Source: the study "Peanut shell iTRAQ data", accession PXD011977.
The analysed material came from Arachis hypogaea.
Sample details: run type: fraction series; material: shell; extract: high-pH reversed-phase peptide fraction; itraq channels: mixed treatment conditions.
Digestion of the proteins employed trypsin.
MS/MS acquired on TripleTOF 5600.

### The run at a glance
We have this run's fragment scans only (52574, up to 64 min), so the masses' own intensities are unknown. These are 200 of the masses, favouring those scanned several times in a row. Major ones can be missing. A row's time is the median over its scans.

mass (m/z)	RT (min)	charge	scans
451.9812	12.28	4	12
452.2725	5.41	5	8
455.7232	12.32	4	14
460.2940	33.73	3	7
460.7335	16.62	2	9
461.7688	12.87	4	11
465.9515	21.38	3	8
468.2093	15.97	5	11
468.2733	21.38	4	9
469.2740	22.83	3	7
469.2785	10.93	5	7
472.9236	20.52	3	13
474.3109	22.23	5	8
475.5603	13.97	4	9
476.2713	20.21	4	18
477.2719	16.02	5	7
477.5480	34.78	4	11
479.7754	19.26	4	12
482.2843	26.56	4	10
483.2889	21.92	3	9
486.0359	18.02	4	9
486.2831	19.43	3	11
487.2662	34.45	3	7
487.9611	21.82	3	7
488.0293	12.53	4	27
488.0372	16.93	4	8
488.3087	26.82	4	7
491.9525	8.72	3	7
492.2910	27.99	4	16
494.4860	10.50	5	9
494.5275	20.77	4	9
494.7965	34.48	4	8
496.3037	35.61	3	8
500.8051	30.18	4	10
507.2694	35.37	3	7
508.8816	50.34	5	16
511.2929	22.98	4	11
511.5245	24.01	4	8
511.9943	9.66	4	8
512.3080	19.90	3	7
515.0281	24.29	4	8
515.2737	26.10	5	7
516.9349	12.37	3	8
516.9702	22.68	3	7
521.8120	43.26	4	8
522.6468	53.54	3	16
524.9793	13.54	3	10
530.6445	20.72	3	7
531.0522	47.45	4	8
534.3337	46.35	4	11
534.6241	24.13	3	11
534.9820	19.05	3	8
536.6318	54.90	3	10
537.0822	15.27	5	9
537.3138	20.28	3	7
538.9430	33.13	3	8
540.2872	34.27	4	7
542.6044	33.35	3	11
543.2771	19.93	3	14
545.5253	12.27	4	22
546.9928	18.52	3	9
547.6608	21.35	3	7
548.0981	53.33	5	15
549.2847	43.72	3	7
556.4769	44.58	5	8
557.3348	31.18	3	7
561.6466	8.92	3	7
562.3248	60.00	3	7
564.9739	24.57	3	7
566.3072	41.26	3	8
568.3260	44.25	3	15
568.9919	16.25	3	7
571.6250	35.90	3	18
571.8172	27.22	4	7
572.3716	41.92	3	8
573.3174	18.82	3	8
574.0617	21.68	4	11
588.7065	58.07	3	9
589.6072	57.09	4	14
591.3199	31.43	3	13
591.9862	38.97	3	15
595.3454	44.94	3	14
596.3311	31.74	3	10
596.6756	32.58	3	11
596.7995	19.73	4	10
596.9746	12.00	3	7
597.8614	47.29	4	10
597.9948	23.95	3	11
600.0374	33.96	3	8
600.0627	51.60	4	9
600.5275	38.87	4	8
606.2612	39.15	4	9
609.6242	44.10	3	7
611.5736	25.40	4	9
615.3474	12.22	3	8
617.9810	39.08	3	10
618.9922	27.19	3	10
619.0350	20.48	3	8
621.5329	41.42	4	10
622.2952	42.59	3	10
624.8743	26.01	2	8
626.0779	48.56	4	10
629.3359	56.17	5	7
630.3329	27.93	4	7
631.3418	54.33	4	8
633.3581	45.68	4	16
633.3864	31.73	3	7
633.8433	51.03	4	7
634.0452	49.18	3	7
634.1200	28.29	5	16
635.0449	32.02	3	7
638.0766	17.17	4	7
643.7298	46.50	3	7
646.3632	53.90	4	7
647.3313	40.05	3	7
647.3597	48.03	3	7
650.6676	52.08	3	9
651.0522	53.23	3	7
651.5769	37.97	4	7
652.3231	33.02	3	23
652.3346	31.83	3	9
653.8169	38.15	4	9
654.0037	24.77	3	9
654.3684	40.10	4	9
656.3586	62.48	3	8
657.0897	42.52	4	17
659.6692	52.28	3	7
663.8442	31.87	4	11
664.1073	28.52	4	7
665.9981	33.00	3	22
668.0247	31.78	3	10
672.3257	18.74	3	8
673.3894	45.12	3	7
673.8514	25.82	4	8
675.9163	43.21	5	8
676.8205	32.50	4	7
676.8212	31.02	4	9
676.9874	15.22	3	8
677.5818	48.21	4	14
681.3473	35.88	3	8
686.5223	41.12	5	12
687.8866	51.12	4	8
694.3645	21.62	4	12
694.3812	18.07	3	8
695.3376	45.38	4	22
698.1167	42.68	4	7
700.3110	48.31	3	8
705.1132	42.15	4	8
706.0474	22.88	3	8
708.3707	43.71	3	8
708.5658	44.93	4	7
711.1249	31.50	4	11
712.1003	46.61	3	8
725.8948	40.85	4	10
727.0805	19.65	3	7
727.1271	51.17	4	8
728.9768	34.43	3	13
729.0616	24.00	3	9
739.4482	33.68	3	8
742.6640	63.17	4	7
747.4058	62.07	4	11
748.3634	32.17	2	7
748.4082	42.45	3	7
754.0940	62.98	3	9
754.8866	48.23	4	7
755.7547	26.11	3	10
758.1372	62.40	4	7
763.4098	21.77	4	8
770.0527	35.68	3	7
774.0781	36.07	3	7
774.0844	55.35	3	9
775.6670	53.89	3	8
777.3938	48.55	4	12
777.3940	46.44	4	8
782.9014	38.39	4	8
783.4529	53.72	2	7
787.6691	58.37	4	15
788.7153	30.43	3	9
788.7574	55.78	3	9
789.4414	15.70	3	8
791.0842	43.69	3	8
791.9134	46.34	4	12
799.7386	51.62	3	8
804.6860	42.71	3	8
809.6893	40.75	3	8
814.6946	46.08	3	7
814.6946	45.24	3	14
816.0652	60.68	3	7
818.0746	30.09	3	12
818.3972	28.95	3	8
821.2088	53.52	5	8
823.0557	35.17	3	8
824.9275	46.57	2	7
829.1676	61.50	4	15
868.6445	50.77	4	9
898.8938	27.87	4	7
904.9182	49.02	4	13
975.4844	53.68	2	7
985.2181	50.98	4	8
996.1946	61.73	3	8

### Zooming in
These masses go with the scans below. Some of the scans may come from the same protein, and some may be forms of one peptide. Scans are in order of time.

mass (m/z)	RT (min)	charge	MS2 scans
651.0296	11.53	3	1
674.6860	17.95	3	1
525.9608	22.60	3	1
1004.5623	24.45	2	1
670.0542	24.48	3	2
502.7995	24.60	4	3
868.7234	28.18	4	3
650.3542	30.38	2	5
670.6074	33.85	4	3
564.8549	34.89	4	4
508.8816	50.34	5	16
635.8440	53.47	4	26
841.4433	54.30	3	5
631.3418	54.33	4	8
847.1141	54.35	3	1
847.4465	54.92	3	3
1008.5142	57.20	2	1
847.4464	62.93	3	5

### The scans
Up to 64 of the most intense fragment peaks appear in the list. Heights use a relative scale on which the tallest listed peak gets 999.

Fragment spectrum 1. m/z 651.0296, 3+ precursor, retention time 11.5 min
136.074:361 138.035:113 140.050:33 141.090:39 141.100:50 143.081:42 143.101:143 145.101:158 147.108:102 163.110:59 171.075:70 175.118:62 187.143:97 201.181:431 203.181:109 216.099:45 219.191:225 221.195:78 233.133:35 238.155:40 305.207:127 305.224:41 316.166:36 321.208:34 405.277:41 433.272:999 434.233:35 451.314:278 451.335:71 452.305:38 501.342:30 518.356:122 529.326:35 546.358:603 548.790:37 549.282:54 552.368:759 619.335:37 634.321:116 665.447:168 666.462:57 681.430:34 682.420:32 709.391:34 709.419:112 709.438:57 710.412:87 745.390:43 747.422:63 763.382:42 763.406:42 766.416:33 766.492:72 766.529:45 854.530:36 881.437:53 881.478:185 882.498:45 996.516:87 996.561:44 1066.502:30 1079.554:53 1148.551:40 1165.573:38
Labelled peaks: no ion series assigned
Suggested sequence: not identified

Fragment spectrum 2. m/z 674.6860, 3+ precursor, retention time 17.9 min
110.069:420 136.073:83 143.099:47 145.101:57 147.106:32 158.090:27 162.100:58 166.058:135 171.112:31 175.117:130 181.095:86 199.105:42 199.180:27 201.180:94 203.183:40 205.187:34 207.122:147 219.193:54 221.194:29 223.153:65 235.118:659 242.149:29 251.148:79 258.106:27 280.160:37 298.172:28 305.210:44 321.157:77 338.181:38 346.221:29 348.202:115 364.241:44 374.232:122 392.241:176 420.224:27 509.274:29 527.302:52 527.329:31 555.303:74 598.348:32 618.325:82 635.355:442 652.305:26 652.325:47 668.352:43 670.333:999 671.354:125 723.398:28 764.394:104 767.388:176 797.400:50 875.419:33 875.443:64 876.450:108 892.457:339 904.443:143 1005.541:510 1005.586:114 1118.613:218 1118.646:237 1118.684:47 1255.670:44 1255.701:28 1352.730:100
Labelled peaks:
175.117: y1 +R
338.181: y2 +Y
635.355: y5 +PTV
764.394: y6 +E
892.457: y7 +Q
1005.541: y8 +I
1118.613: y9 +L
1255.670: y10 +H
1352.730: y11 +P
392.241: b1 +(itraq8)-S
555.303: b2 +Y
670.333: b3 +D
767.388: b4 +P
904.443: b5 +H
509.274: b6²⁺ +L
158.090: y1-NH3
321.157: y2-NH3
420.224: y3-NH3
618.325: y5-NH3
875.419: y7-NH3
668.352: y11-NH3²⁺
652.325: b3-H2O
876.450: a5
171.112: internal PT-CO
181.095: internal PT-H2O
199.105: internal PT
207.122: internal PH-CO
223.153: internal HL-CO
235.118: internal PH
242.149: internal IQ
251.148: internal HL
258.106: internal QE
348.202: internal PHL
110.069: Imm-H
136.073: Imm-Y
305.210: intact tag
Suggested sequence: (itraq8)-SYDPHLIQEPTVYR (99%)
Protein: Cyanate hydratase (CYN, A0A445C853)

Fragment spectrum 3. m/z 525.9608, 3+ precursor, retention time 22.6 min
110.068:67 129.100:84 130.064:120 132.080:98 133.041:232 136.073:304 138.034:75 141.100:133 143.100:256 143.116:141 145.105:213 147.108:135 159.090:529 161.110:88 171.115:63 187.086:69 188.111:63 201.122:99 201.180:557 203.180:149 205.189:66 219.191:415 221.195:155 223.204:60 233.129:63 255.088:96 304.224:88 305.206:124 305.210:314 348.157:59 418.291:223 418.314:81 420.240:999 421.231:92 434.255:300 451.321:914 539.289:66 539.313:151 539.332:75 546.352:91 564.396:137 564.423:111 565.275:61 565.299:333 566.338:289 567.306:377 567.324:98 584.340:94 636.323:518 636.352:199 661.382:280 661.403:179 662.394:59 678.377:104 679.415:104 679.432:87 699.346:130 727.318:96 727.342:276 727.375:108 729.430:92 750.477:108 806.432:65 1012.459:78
Labelled peaks:
451.321: y1 +K(itraq8)
564.396: y2 +L
679.432: y3 +D
750.477: y4 +A
420.240: b1 +(itraq8)-D
567.306: b2 +F
727.342: b3 +C(cam)
1012.459: b6 +VAD
662.394: y3-NH3
539.313: a2
699.346: a3
Suggested sequence: (itraq8)-DFC(cam)VADLK(itraq8) (99%)
Protein: Germin-like protein (Ahy_A09g045604, A0A445BMQ6)

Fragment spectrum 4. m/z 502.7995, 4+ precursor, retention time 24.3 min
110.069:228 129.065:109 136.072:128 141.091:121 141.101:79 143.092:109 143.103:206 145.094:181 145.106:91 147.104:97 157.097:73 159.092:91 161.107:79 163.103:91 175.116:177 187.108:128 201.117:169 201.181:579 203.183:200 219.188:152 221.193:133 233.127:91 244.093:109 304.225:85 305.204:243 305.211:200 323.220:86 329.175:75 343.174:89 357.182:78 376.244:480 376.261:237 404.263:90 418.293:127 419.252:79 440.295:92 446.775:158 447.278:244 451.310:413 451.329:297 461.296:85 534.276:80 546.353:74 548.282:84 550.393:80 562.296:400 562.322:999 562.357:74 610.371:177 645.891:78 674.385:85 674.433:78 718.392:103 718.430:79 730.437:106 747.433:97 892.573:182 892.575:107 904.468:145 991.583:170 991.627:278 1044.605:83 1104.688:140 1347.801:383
Labelled peaks:
175.116: y1 +R
446.775: y5²⁺
991.627: y6 +V
1104.688: y7 +L
610.371: y8²⁺ +D
645.891: y9²⁺ +A
1347.801: y10 +G
376.244: b1 +(itraq8)-A
447.278: b2 +A
562.322: b3 +D
718.392: b5 +VG
904.468: b7 +AD
244.093: internal GAD
305.211: intact tag
Suggested sequence: (itraq8)-AADVGADLVGK(itraq8)VER (99%)
Protein: H(+)-exporting diphosphatase (Ahy_A09g046664, A0A445BQJ6)

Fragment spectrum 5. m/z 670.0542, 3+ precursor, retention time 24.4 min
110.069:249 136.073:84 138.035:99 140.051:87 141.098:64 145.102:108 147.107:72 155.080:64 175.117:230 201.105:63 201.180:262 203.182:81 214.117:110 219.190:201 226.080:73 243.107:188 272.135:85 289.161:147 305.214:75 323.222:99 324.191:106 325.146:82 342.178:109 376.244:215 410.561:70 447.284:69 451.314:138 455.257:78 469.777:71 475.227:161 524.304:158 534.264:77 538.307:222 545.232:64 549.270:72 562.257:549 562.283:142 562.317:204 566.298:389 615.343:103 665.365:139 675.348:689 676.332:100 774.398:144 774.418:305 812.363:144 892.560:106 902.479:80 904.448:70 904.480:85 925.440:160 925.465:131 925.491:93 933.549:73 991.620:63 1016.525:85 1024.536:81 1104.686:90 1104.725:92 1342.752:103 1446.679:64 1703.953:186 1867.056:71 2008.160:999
The same neutral mass as scan 4, in a different charge state and at about the same time. Recurring here: that scan's b1, b2, b3, b7, y1, y6 and y7.
Labelled peaks:
175.117: y1 +R
892.560: y5
991.620: y6 +V
1104.686: y7 +L
376.244: b1 +(itraq8)-A
447.284: b2 +A
562.317: b3 +D
904.480: b7
2008.160: p
305.214: intact tag
Suggested sequence: (itraq8)-AADVGADLVGK(itraq8)VER (90%)
Protein: H(+)-exporting diphosphatase (Ahy_A09g046664, A0A445BQJ6)

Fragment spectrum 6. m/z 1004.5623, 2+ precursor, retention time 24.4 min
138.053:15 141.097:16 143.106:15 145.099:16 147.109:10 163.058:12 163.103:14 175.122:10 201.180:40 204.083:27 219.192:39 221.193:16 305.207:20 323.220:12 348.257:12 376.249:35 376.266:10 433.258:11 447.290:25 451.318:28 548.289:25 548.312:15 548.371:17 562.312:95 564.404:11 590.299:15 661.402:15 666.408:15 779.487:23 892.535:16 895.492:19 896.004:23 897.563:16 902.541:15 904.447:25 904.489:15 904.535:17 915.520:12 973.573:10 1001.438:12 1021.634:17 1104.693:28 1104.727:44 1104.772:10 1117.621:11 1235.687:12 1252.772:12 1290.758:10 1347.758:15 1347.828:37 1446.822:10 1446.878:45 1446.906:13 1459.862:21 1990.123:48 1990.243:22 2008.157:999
The same neutral mass as scan 5, at another charge and at about the same time. The peaks in common include scan 5's b1, b2, b3, y1 and y7.
Labelled peaks:
175.122: y1 +R
892.535: y5
1104.693: y7 +LV
1290.758: y9 +AD
1446.878: y11 +VG
376.249: b1 +(itraq8)-A
447.290: b2 +A
562.312: b3 +D
348.257: a1
2008.157: p
Suggested sequence: (itraq8)-AADVGADLVGK(itraq8)VER (90%)
Protein: H(+)-exporting diphosphatase (Ahy_A09g046664, A0A445BQJ6)

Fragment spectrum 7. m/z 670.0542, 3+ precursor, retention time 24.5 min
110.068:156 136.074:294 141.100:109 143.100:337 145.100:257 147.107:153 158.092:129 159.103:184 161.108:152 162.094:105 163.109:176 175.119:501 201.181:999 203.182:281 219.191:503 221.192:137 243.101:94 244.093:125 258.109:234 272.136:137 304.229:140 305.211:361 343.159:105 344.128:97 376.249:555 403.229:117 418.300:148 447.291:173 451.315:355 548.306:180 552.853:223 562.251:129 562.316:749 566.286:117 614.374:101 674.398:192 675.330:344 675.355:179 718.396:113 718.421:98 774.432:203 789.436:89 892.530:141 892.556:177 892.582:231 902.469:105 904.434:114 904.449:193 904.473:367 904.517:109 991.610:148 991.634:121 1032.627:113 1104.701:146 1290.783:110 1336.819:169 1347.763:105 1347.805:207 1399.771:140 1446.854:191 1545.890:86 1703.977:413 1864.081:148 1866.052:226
Same precursor as scan 5 and at about the same time. Shared peaks include scan 5's b1, b2, b3, b7, y1, y5, y6 and y7.
Labelled peaks:
175.119: y1 +R
403.229: y3 +VE
892.556: y5 +GK(itraq8)
991.610: y6 +V
1104.701: y7 +L
552.853: y7²⁺
1290.783: y9 +AD
1347.805: y10 +G
674.398: y10²⁺
1446.854: y11 +V
376.249: b1 +(itraq8)-A
447.291: b2 +A
562.316: b3 +D
718.396: b5 +VG
789.436: b6 +A
904.473: b7 +D
158.092: y1-NH3
244.093: internal GAD
343.159: internal ADVG
305.211: intact tag
Suggested sequence: (itraq8)-AADVGADLVGK(itraq8)VER (99%)
Protein: H(+)-exporting diphosphatase (Ahy_A09g046664, A0A445BQJ6)

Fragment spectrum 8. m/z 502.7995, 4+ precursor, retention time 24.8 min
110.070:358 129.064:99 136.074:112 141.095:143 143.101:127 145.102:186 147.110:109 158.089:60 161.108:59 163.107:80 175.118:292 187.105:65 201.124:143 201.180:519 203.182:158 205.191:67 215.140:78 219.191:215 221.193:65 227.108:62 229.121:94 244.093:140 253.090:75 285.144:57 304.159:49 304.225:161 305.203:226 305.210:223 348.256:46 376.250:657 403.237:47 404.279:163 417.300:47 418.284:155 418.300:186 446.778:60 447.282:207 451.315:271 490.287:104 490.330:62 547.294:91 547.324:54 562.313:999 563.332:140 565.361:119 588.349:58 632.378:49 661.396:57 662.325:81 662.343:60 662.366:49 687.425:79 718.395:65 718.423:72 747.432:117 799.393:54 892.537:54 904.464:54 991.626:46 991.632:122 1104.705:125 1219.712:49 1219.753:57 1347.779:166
Same precursor as scan 4 and at about the same time. Shared peaks include that scan's b3, b5, b7, y1, y5²⁺, y6, y7 and y10.
Labelled peaks:
175.118: y1 +R
304.159: y2 +E
403.237: y3 +V
892.537: y5 +GK(itraq8)
446.778: y5²⁺
991.626: y6 +V
1104.705: y7 +L
1219.712: y8 +D
1347.779: y10 +GA
376.250: b1 +(itraq8)-A
447.282: b2 +A
562.313: b3 +D
718.395: b5 +VG
904.464: b7 +AD
348.256: a1
244.093: internal GAD
305.210: intact tag
Suggested sequence: (itraq8)-AADVGADLVGK(itraq8)VER (99%)
Protein: H(+)-exporting diphosphatase (Ahy_A09g046664, A0A445BQJ6)

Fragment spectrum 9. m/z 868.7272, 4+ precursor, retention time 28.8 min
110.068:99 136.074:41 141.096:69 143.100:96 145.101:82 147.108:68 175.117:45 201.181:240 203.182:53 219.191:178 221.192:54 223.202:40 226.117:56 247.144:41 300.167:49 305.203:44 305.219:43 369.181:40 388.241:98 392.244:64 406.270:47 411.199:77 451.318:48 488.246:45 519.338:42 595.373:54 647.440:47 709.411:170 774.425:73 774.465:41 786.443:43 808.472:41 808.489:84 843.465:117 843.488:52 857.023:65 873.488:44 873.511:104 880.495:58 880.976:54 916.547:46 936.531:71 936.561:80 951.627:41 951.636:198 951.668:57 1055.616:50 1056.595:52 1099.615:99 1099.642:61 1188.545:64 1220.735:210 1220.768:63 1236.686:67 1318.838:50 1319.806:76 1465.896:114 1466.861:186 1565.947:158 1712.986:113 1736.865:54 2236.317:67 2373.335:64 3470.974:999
Labelled peaks:
451.318: y1 +K(itraq8)
595.373: y3 +SG
709.411: y4 +N
808.489: y5 +V
936.531: y6 +Q
1099.615: y7 +Y
1236.686: y8 +H
519.338: b2 +(itraq8)-TL
951.636: b3 +K(itraq8)
1220.735: b6 +PGD
1319.806: b7 +V
1466.861: b8 +F
1565.947: b9 +V
1712.986: b10 +F
857.023: b10²⁺
2236.317: b15
2373.335: b16 +H
774.465: b9-H2O²⁺
411.199: internal PQGQ
136.074: Imm-Y
Suggested sequence: (itraq8)-TLK(itraq8)PGDVFVFPQGQLHYQVNSGK(itraq8) (99%)
Protein: Germin-like protein (Ahy_A09g045604, A0A445BMQ6)

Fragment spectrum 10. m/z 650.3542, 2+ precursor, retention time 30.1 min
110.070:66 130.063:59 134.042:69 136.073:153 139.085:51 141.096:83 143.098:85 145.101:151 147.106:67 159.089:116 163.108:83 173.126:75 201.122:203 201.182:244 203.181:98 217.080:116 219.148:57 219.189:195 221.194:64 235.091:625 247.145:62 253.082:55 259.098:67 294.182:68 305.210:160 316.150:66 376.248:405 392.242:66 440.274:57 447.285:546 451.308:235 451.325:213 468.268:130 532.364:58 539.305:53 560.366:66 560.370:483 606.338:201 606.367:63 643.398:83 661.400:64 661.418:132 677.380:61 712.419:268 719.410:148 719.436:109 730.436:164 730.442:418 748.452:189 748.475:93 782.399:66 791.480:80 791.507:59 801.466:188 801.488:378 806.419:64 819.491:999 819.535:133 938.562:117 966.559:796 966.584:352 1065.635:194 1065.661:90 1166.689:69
Labelled peaks:
134.042: y1 +D
235.091: y2 +T
376.248: b1 +(itraq8)-A
447.285: b2 +A
560.370: b3 +L
661.418: b4 +T
748.452: b5 +S
819.491: b6 +A
966.559: b7 +F
1065.635: b8 +V
1166.689: b9 +T
217.080: y2-H2O
316.150: y3-H2O
643.398: b4-H2O
730.442: b5-H2O
801.488: b6-H2O
938.562: a7
201.122: internal VT
219.148: internal FV-CO
247.145: internal FV
Suggested sequence: (itraq8)-AALTSAFVTD (99%)
Protein: Germin-like protein (Ahy_A09g045604, A0A445BMQ6)

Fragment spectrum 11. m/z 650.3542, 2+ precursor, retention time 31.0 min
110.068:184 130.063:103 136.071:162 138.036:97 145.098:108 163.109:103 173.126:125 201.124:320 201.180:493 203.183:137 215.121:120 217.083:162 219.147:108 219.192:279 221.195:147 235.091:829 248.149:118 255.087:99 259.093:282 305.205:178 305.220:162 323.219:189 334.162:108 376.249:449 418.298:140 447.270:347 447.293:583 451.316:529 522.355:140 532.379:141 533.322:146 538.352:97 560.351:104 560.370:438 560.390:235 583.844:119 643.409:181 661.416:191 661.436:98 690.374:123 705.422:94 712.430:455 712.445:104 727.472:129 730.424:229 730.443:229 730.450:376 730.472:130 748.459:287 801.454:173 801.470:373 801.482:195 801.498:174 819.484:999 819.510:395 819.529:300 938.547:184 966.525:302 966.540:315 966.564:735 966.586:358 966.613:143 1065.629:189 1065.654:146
Same precursor as scan 10. The peaks in common include that scan's b2, b3, b4, b5, b6, b7, b8 and y2.
Labelled peaks:
235.091: y2 +TD
334.162: y3 +V
376.249: b1 +(itraq8)-A
447.293: b2 +A
560.370: b3 +L
661.416: b4 +T
748.459: b5 +S
819.484: b6 +A
966.564: b7 +F
1065.629: b8 +V
217.083: y2-H2O
643.409: b4-H2O
730.443: b5-H2O
801.482: b6-H2O
532.379: a3
Suggested sequence: (itraq8)-AALTSAFVTD (99%)
Protein: Germin-like protein (Ahy_A09g045604, A0A445BMQ6)

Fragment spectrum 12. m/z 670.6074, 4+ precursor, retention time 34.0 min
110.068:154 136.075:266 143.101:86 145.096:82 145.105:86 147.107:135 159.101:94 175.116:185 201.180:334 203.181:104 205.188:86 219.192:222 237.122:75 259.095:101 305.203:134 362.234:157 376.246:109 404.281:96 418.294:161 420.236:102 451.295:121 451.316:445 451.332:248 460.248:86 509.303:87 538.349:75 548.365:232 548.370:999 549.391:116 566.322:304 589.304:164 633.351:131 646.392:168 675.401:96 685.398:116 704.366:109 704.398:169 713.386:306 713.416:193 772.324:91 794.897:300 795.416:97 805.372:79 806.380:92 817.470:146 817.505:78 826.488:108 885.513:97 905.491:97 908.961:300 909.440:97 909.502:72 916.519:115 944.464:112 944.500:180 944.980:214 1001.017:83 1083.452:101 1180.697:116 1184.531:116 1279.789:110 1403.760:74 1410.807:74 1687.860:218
Labelled peaks:
451.316: y1 +K(itraq8)
548.370: y2 +P
376.246: b1 +(itraq8)-A
633.351: b4 +GEA
704.398: b5 +A
817.470: b6 +I
794.897: b13²⁺
1687.860: b14 +V
908.961: b15²⁺ +E
944.464: b16²⁺ +A
1001.017: b17²⁺ +L
110.068: Imm-H
136.075: Imm-Y
Suggested sequence: (itraq8)-AGEAAIVYEHGADVEALMPK(itraq8) (99%)
Protein: Nucleoporin autopeptidase (Ahy_B05g075683, A0A444Z1T3)

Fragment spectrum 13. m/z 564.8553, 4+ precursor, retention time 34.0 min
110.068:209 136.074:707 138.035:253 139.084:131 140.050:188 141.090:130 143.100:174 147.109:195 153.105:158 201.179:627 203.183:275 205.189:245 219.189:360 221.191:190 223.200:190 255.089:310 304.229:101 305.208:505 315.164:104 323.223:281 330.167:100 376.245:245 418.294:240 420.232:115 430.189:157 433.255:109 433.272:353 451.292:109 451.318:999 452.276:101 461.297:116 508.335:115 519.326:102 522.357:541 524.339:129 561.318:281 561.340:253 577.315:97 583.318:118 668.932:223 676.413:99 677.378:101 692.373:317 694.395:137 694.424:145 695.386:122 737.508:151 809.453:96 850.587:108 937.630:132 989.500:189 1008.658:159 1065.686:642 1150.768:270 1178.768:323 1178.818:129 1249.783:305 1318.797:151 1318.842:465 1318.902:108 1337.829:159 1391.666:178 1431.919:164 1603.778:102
Labelled peaks:
451.318: y1 +K(itraq8)
694.395: y3 +EN
737.508: b1 +(itraq8)-K(itraq8)
850.587: b2 +L
937.630: b3 +S
1008.658: b4 +A
1065.686: b5 +G
1178.768: b6 +I
668.932: b8²⁺ +AS
677.378: y3-NH3
452.276: y5-NH3²⁺
695.386: y11-NH3²⁺
524.339: b5-H2O²⁺
1318.842: b8-H2O
1431.919: b9-H2O
1150.768: a6
Suggested sequence: (itraq8)-K(itraq8)LSAGIASILENK(itraq8) (99%)
Protein: Macrophage migration inhibitory factor (Ahy_B02g061365, A0A445AL00)

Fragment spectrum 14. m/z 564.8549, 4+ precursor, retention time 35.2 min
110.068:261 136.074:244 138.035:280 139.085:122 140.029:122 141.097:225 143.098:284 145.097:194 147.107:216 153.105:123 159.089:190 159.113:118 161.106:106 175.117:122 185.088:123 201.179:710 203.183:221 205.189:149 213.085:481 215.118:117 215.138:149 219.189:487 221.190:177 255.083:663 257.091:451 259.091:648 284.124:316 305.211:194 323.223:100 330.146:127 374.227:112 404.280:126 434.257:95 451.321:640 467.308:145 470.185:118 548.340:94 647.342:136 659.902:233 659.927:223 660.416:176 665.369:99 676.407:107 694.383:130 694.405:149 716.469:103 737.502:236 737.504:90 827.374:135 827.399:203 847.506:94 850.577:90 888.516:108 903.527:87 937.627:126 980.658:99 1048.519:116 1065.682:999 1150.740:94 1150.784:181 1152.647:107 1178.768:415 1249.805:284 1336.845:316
The same precursor as scan 13. Shared peaks include that scan's b1, b3, b5, b6, y1 and y3.
Labelled peaks:
451.321: y1 +K(itraq8)
694.405: y3 +EN
737.504: b1 +(itraq8)-K(itraq8)
937.627: b3 +LS
1065.682: b5 +AG
1178.768: b6 +I
1249.805: b7 +A
1336.845: b8 +S
548.340: y2-NH3
903.527: y5-NH3
659.927: b8-H2O²⁺
660.416: b8-NH3²⁺
716.469: b9-H2O²⁺
305.211: intact tag
Suggested sequence: (itraq8)-K(itraq8)LSAGIASILENK(itraq8) (99%)
Protein: Macrophage migration inhibitory factor (Ahy_B02g061365, A0A445AL00)

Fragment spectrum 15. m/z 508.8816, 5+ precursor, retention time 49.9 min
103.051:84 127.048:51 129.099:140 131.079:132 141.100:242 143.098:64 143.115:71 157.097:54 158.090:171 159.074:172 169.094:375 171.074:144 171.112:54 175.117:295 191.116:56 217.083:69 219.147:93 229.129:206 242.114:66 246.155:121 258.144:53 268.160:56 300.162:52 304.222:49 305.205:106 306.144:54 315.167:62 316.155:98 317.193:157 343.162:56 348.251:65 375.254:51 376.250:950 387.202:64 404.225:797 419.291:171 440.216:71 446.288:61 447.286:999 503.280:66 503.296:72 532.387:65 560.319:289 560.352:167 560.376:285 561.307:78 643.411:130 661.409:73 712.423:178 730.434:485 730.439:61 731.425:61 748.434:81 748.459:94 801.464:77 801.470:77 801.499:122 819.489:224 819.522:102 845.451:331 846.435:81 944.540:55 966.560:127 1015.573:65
Compared with scan 10, the neutral mass is about 1240.68 Da heavier. Recurring here: scan 10's b1, b2, b3, b4, b5, b6 and b7.
Labelled peaks:
175.117: y1 +R
246.155: y2 +A
317.193: y3 +A
404.225: y4 +S
503.296: y5 +V
560.319: y6 +G
730.434: y8 +GL
845.451: y9 +N(deam)
376.250: b1 +(itraq8)-A
447.286: b2 +A
560.376: b3 +L
661.409: b4 +T
748.459: b5 +S
819.489: b6 +A
966.560: b7 +F
158.090: y1-NH3
229.129: y2-NH3
300.162: y3-NH3
387.202: y4-NH3
712.423: y8-H2O
643.411: b4-H2O
730.439: b5-H2O
801.470: b6-H2O
348.251: a1
419.291: a2
157.097: internal GV
171.112: internal AV
217.083: internal TD
258.144: internal VSA
306.144: internal SAF
315.167: internal GVSA
343.162: internal AVN(deam)G
440.216: internal PAVN(deam)G
Suggested sequence: (itraq8)-AALTSAFVTDFPAVN(deam)GLGVSAAR (90%)
Protein: Germin-like protein (Ahy_A09g045604, A0A445BMQ6)

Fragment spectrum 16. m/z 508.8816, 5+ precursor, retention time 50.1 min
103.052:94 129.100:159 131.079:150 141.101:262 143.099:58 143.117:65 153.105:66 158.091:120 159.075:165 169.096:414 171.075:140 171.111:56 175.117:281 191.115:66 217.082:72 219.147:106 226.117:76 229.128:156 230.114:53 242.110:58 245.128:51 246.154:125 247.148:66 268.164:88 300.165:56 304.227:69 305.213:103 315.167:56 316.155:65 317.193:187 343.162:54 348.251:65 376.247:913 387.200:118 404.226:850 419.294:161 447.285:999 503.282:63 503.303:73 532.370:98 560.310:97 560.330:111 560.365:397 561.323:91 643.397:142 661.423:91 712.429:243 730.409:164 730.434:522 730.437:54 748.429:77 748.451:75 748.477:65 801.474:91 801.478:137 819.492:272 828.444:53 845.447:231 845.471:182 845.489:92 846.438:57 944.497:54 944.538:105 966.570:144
The same precursor as scan 15 and at about the same time. The peaks in common include scan 15's b7, y1, y2, y3, y4, y5, y6 and y9.
Labelled peaks:
175.117: y1 +R
246.154: y2 +A
317.193: y3 +A
404.226: y4 +S
503.303: y5 +V
560.310: y6 +G
730.409: y8 +GL
845.447: y9 +N(deam)
376.247: b1 +(itraq8)-A
447.285: b2 +A
560.365: b3 +L
661.423: b4 +T
748.451: b5 +S
819.492: b6 +A
966.570: b7 +F
158.091: y1-NH3
229.128: y2-NH3
300.165: y3-NH3
387.200: y4-NH3
643.397: b4-H2O
730.437: b5-H2O
801.478: b6-H2O
348.251: a1
419.294: a2
532.370: a3
141.101: internal PA-CO
159.075: internal SA
169.096: internal PA
217.082: internal TD
230.114: internal SAA
245.128: internal FP
268.164: internal PAV
315.167: internal GVSA
343.162: internal AVN(deam)G
305.213: intact tag
Suggested sequence: (itraq8)-AALTSAFVTDFPAVN(deam)GLGVSAAR (90%)
Protein: Germin-like protein (Ahy_A09g045604, A0A445BMQ6)

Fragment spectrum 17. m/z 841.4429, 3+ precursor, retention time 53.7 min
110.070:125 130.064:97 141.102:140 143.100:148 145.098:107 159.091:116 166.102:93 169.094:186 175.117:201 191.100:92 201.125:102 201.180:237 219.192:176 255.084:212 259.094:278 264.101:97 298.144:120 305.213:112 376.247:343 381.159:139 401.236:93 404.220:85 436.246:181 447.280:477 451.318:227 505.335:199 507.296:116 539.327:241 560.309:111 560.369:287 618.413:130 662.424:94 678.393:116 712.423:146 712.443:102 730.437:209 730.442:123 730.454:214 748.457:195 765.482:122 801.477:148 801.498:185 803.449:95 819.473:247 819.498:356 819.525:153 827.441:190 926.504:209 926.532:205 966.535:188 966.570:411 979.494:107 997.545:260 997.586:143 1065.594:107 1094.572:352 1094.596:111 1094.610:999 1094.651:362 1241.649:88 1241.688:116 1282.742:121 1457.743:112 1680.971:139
Against scan 15, the neutral mass is about 18.06 Da lighter. The peaks in common include that scan's b2, b3, b5, b6, b7, y1, y4 and y6.
Labelled peaks:
175.117: y1 +R
404.220: y4 +SAA
560.309: y6 +GV
827.441: y9 +N(-nh3)GL
926.504: y10 +V
997.545: y11 +A
1094.596: y12 +P
1241.649: y13 +F
1457.743: y15 +TD
376.247: b1 +(itraq8)-A
447.280: b2 +A
560.369: b3 +L
748.457: b5 +TS
819.498: b6 +A
966.570: b7 +F
712.423: y8-H2O
730.442: b5-H2O
801.477: b6-H2O
305.213: intact tag
Suggested sequence: (itraq8)-AALTSAFVTDFPAVN(-nh3)GLGVSAAR (70%)
Protein: Germin-like protein (Ahy_A09g045604, A0A445BMQ6), if the peptide is right

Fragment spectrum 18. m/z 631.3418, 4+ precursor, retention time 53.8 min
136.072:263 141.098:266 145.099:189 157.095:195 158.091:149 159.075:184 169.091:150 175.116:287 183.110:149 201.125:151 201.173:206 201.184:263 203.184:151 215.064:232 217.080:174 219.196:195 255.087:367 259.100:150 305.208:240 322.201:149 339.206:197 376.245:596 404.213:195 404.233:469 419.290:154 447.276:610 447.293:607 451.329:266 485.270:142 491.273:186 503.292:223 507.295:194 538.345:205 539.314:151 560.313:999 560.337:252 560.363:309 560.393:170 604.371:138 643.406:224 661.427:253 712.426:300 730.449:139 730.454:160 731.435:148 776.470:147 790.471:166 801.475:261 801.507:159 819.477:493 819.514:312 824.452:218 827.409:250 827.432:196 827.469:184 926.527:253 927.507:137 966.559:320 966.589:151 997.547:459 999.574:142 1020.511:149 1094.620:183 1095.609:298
Relative to scan 15, the neutral mass is about 18.03 Da lighter. Shared peaks include scan 15's b2, b3, b6, b7, y1, y4, y5 and y6. Moved by the same mass: scan 15's y9 to 827.432.
Labelled peaks:
175.116: y1 +R
404.233: y4 +SAA
503.292: y5 +V
560.313: y6 +G
827.432: y9 +N(-nh3)GL
997.547: y11 +AV
376.245: b1 +(itraq8)-A
447.293: b2 +A
560.363: b3 +L
661.427: b4 +T
819.477: b6 +SA
966.559: b7 +F
158.091: y1-NH3
643.406: b4-H2O
730.449: b5-H2O
801.475: b6-H2O
419.290: a2
Suggested sequence: (itraq8)-AALTSAFVTDFPAVN(-nh3)GLGVSAAR (70%)
Protein: Germin-like protein (Ahy_A09g045604, A0A445BMQ6), if the peptide is right

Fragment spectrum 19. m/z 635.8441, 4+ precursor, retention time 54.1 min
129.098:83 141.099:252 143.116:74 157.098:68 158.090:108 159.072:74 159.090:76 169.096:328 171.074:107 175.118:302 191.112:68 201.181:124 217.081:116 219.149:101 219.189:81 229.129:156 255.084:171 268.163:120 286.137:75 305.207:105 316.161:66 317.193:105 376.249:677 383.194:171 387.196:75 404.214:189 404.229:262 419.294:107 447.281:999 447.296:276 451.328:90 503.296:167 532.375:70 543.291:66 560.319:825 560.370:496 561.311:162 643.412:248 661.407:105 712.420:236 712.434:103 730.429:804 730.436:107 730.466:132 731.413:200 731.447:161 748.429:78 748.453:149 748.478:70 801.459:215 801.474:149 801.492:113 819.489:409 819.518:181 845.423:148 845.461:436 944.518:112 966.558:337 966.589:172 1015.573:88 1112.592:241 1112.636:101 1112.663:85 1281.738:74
The same neutral mass as scan 15, in a different charge state, but 4 min later. Recurring here: scan 15's b7, y1, y3, y4, y5, y6, y8 and y9.
Labelled peaks:
175.118: y1 +R
317.193: y3 +AA
404.229: y4 +S
503.296: y5 +V
560.319: y6 +G
730.429: y8 +GL
845.461: y9 +N(deam)
944.518: y10 +V
1015.573: y11 +A
1112.592: y12 +P
376.249: b1 +(itraq8)-A
447.281: b2 +A
560.370: b3 +L
661.407: b4 +T
748.453: b5 +S
819.489: b6 +A
966.558: b7 +F
158.090: y1-NH3
229.129: y2-NH3
387.196: y4-NH3
543.291: y6-NH3
712.420: y8-H2O
643.412: b4-H2O
730.436: b5-H2O
801.474: b6-H2O
419.294: a2
532.375: a3
157.098: internal GV
169.096: internal PA
217.081: internal TD
383.194: internal PAVN(deam)
Suggested sequence: (itraq8)-AALTSAFVTDFPAVN(deam)GLGVSAAR (98%)
Protein: Germin-like protein (Ahy_A09g045604, A0A445BMQ6)

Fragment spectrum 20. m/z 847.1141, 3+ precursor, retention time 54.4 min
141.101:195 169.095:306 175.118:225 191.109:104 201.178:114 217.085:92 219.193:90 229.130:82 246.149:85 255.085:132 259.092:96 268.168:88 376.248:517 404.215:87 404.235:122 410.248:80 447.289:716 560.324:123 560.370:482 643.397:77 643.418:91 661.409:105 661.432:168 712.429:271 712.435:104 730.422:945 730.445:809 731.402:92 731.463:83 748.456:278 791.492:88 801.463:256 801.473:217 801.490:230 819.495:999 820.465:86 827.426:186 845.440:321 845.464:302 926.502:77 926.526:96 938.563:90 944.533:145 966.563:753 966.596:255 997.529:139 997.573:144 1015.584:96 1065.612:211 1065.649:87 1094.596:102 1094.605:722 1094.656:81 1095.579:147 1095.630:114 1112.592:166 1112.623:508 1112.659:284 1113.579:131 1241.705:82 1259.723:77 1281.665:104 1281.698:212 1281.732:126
Compared with scan 19, the neutral mass is about 1.03 Da lighter. The peaks in common include that scan's b3, b4, b5, b6, b7, y1, y6 and y8.
Labelled peaks:
175.118: y1 +R
560.324: y6
730.422: y8 +GL
376.248: b1 +(itraq8)-A
447.289: b2 +A
560.370: b3 +L
661.409: b4 +T
748.456: b5 +S
819.495: b6 +A
966.563: b7 +F
1065.612: b8 +V
1281.698: b10 +TD
229.130: y2-NH3
827.426: y9-NH3
926.502: y10-NH3
997.529: y11-NH3
1094.596: y12-NH3
643.418: b4-H2O
730.445: b5-H2O
801.473: b6-H2O
791.492: a6
938.563: a7
268.168: internal PAV
Suggested sequence: (itraq8)-AALTSAFVTDFPAVNGLGVSAAR (99%)
Protein: Germin-like protein (Ahy_A09g045604, A0A445BMQ6)

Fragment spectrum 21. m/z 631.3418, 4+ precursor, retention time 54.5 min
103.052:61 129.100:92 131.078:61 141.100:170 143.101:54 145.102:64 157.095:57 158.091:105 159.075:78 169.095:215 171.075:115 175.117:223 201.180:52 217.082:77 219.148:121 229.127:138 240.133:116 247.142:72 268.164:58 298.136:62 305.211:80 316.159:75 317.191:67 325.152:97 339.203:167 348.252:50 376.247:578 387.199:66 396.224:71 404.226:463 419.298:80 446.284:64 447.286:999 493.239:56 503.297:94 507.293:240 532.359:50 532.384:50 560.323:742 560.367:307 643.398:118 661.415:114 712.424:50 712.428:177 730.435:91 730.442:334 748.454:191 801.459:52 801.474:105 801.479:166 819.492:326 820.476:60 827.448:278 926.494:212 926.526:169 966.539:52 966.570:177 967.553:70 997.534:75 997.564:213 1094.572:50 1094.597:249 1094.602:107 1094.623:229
Compared with scan 20, this peptide measures about 16.98 Da lighter. Recurring here: that scan's b3, b4, b5, b6, b7, y1, y6 and y8.
Labelled peaks:
175.117: y1 +R
317.191: y3 +AA
404.226: y4 +S
503.297: y5 +V
560.323: y6 +G
730.435: y8 +GL
827.448: y9 +N(-nh3)
926.494: y10 +V
997.534: y11 +A
1094.597: y12 +P
376.247: b1 +(itraq8)-A
447.286: b2 +A
560.367: b3 +L
661.415: b4 +T
748.454: b5 +S
819.492: b6 +A
966.570: b7 +F
158.091: y1-NH3
229.127: y2-NH3
387.199: y4-NH3
712.424: y8-H2O
643.398: b4-H2O
730.442: b5-H2O
801.479: b6-H2O
348.252: a1
419.298: a2
532.384: a3
217.082: internal TD
268.164: internal PAV
325.152: internal AVN(-nh3)G
305.211: intact tag
Suggested sequence: (itraq8)-AALTSAFVTDFPAVN(-nh3)GLGVSAAR (75%)
Protein: Germin-like protein (Ahy_A09g045604, A0A445BMQ6), if the peptide is right

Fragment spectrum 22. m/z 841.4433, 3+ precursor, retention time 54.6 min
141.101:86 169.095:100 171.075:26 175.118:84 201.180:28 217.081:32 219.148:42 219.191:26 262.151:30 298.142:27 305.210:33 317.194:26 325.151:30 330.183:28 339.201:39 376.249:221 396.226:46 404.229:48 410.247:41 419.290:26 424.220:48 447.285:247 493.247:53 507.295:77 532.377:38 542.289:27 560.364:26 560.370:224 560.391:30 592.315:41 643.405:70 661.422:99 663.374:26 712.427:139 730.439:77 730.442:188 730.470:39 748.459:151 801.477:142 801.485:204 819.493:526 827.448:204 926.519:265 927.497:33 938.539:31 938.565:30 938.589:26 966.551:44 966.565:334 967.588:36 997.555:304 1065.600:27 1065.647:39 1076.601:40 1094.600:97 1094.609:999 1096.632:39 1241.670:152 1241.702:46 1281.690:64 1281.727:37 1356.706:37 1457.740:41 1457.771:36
Compared with scan 20, the neutral mass is about 17.01 Da lighter. The peaks in common include scan 20's b2, b3, b4, b5, b6, b7, b10 and y1.
Labelled peaks:
175.118: y1 +R
317.194: y3 +AA
404.229: y4 +S
827.448: y9
926.519: y10 +V
997.555: y11 +A
1094.600: y12 +P
1241.670: y13 +F
1356.706: y14 +D
1457.740: y15 +T
376.249: b1 +(itraq8)-A
447.285: b2 +A
560.370: b3 +L
661.422: b4 +T
748.459: b5 +S
819.493: b6 +A
966.551: b7 +F
1281.690: b10 +VTD
1076.601: y12-H2O
643.405: b4-H2O
730.439: b5-H2O
801.477: b6-H2O
419.290: a2
532.377: a3
938.565: a7
217.081: internal TD
325.151: internal AVN(-nh3)G
Suggested sequence: (itraq8)-AALTSAFVTDFPAVN(-nh3)GLGVSAAR (70%)
Protein: Germin-like protein (Ahy_A09g045604, A0A445BMQ6), if the peptide is right

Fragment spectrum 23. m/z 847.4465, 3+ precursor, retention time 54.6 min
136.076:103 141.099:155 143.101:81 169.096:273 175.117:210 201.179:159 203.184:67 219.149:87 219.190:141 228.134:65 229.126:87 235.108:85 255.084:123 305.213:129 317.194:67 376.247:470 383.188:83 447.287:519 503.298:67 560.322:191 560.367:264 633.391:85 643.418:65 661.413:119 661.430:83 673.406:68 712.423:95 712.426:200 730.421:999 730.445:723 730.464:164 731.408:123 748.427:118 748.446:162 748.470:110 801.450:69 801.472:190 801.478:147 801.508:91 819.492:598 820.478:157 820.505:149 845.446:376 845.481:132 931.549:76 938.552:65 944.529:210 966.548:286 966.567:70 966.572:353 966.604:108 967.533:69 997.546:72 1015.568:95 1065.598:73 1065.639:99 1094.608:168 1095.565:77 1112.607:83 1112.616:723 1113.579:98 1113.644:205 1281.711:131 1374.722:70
The same neutral mass as scan 19, in a different charge state. Recurring here: that scan's y3, y5, y6, y8, y9, y10, y11 and y12.
Labelled peaks:
175.117: y1 +R
317.194: y3 +AA
503.298: y5 +VS
560.322: y6 +G
673.406: y7 +L
730.421: y8 +G
845.446: y9 +N(deam)
944.529: y10 +V
1015.568: y11 +A
1112.607: y12 +P
1374.722: y14 +DF
376.247: b1 +(itraq8)-A
447.287: b2 +A
560.367: b3 +L
661.413: b4 +T
748.446: b5 +S
819.492: b6 +A
966.548: b7 +F
1065.639: b8 +V
1281.711: b10 +TD
229.126: y2-NH3
712.423: y8-H2O
997.546: y11-H2O
1094.608: y12-H2O
1095.565: y12-NH3
643.418: b4-H2O
730.445: b5-H2O
801.478: b6-H2O
169.096: internal PA
228.134: internal GLG
305.213: intact tag
Suggested sequence: (itraq8)-AALTSAFVTDFPAVN(deam)GLGVSAAR (98%)
Protein: Germin-like protein (Ahy_A09g045604, A0A445BMQ6)

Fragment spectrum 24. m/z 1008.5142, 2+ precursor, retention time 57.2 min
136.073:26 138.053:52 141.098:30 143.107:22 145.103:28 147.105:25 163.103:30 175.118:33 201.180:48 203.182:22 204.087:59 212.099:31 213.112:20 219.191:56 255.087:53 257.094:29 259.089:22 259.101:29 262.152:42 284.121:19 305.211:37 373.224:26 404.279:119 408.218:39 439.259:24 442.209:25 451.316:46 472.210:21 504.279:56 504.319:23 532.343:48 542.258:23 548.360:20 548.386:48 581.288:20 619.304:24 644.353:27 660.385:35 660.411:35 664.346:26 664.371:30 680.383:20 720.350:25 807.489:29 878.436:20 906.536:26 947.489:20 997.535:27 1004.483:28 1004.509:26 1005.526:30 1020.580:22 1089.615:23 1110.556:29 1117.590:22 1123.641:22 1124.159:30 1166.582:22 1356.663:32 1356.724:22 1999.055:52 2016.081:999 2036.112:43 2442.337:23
Labelled peaks:
175.118: y1 +R
262.152: y2 +S
504.279: y4 +LE
619.304: y5 +D
720.350: y6 +T
1110.556: y9 +NYI
1356.663: y11 +FV
404.279: b1 +(itraq8)-V
532.343: b2 +Q
660.411: b3 +Q
906.536: b5 +FV
1020.580: b6 +N
408.218: y7-H2O²⁺
2016.081: p
305.211: intact tag
Suggested sequence: (itraq8)-VQQFVNYITDLESR (99%)
Protein: Thioredoxin domain-containing protein (Ahy_B06g080930, A0A444YJP9)

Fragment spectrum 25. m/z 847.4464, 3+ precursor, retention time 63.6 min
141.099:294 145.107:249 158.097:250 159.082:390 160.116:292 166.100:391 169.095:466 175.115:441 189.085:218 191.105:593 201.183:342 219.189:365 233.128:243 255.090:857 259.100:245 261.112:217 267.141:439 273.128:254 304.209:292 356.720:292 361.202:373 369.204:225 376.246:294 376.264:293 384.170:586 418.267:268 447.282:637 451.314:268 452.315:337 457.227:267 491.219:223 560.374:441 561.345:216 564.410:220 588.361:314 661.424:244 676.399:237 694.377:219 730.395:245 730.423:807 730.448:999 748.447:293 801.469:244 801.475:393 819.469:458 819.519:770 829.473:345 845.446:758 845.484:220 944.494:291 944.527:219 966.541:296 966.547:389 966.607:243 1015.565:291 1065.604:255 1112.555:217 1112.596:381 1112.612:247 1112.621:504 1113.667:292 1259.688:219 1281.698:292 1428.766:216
The same precursor as scan 23, but 9 min later. Recurring here: scan 23's b5, b7, b10, y8, y9, y10, y11 and y12.
Labelled peaks:
730.423: y8
845.446: y9 +N(deam)
944.527: y10 +V
1015.565: y11 +A
1112.612: y12 +P
1259.688: y13 +F
376.246: b1 +(itraq8)-A
447.282: b2 +A
560.374: b3 +L
661.424: b4 +T
748.447: b5 +S
966.547: b7 +AF
1065.604: b8 +V
1281.698: b10 +TD
1428.766: b11 +F
730.448: b5-H2O
801.475: b6-H2O
Suggested sequence: (itraq8)-AALTSAFVTDFPAVN(deam)GLGVSAAR (99%)
Protein: Germin-like protein (Ahy_A09g045604, A0A445BMQ6)

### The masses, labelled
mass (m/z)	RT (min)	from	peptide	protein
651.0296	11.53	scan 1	unknown	-
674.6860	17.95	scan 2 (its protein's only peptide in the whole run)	(itraq8)-SYDPHLIQEPTVYR	CYN (rests on one peptide)
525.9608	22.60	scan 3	(itraq8)-DFC(cam)VADLK(itraq8)	Germin-like protein (A0A445BMQ6)
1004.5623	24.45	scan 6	(itraq8)-AADVGADLVGK(itraq8)VER	H(+)-exporting diphosphatase (A0A445BQJ6)
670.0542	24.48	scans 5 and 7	(itraq8)-AADVGADLVGK(itraq8)VER	H(+)-exporting diphosphatase (A0A445BQJ6)
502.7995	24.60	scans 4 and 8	(itraq8)-AADVGADLVGK(itraq8)VER	H(+)-exporting diphosphatase (A0A445BQJ6)
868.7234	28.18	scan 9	(itraq8)-TLK(itraq8)PGDVFVFPQGQLHYQVNSGK(itraq8)	Germin-like protein (A0A445BMQ6)
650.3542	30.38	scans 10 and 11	(itraq8)-AALTSAFVTD	Germin-like protein (A0A445BMQ6)
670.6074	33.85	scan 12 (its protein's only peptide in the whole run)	(itraq8)-AGEAAIVYEHGADVEALMPK(itraq8)	Nucleoporin autopeptidase (A0A444Z1T3) (rests on one peptide)
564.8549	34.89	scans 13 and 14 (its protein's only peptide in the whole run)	(itraq8)-K(itraq8)LSAGIASILENK(itraq8)	Macrophage migration inhibitory factor (A0A445AL00) (rests on one peptide)
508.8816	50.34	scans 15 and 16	(itraq8)-AALTSAFVTDFPAVN(deam)GLGVSAAR	Germin-like protein (A0A445BMQ6)
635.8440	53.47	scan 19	(itraq8)-AALTSAFVTDFPAVN(deam)GLGVSAAR	Germin-like protein (A0A445BMQ6)
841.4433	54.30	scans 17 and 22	(itraq8)-AALTSAFVTDFPAVN(-nh3)GLGVSAAR (uncertain)	Germin-like protein (A0A445BMQ6), if the peptide is right
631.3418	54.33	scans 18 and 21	(itraq8)-AALTSAFVTDFPAVN(-nh3)GLGVSAAR (uncertain)	Germin-like protein (A0A445BMQ6), if the peptide is right
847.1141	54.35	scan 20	(itraq8)-AALTSAFVTDFPAVNGLGVSAAR	Germin-like protein (A0A445BMQ6)
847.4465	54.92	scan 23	(itraq8)-AALTSAFVTDFPAVN(deam)GLGVSAAR	Germin-like protein (A0A445BMQ6)
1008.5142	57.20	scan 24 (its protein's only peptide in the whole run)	(itraq8)-VQQFVNYITDLESR	Thioredoxin domain-containing protein (A0A444YJP9) (rests on one peptide)
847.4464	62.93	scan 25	(itraq8)-AALTSAFVTDFPAVN(deam)GLGVSAAR	Germin-like protein (A0A445BMQ6)

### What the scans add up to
- Scans 3, 9, 10, 11, 15, 16, 19, 20, 23 and 25: 4 peptides of Germin-like protein (Ahy_A09g045604, A0A445BMQ6). These scans cover residues 29-36, 73-95 and 137-159 of its 221 residues. Scans 17, 18, 21 and 22 may belong here too.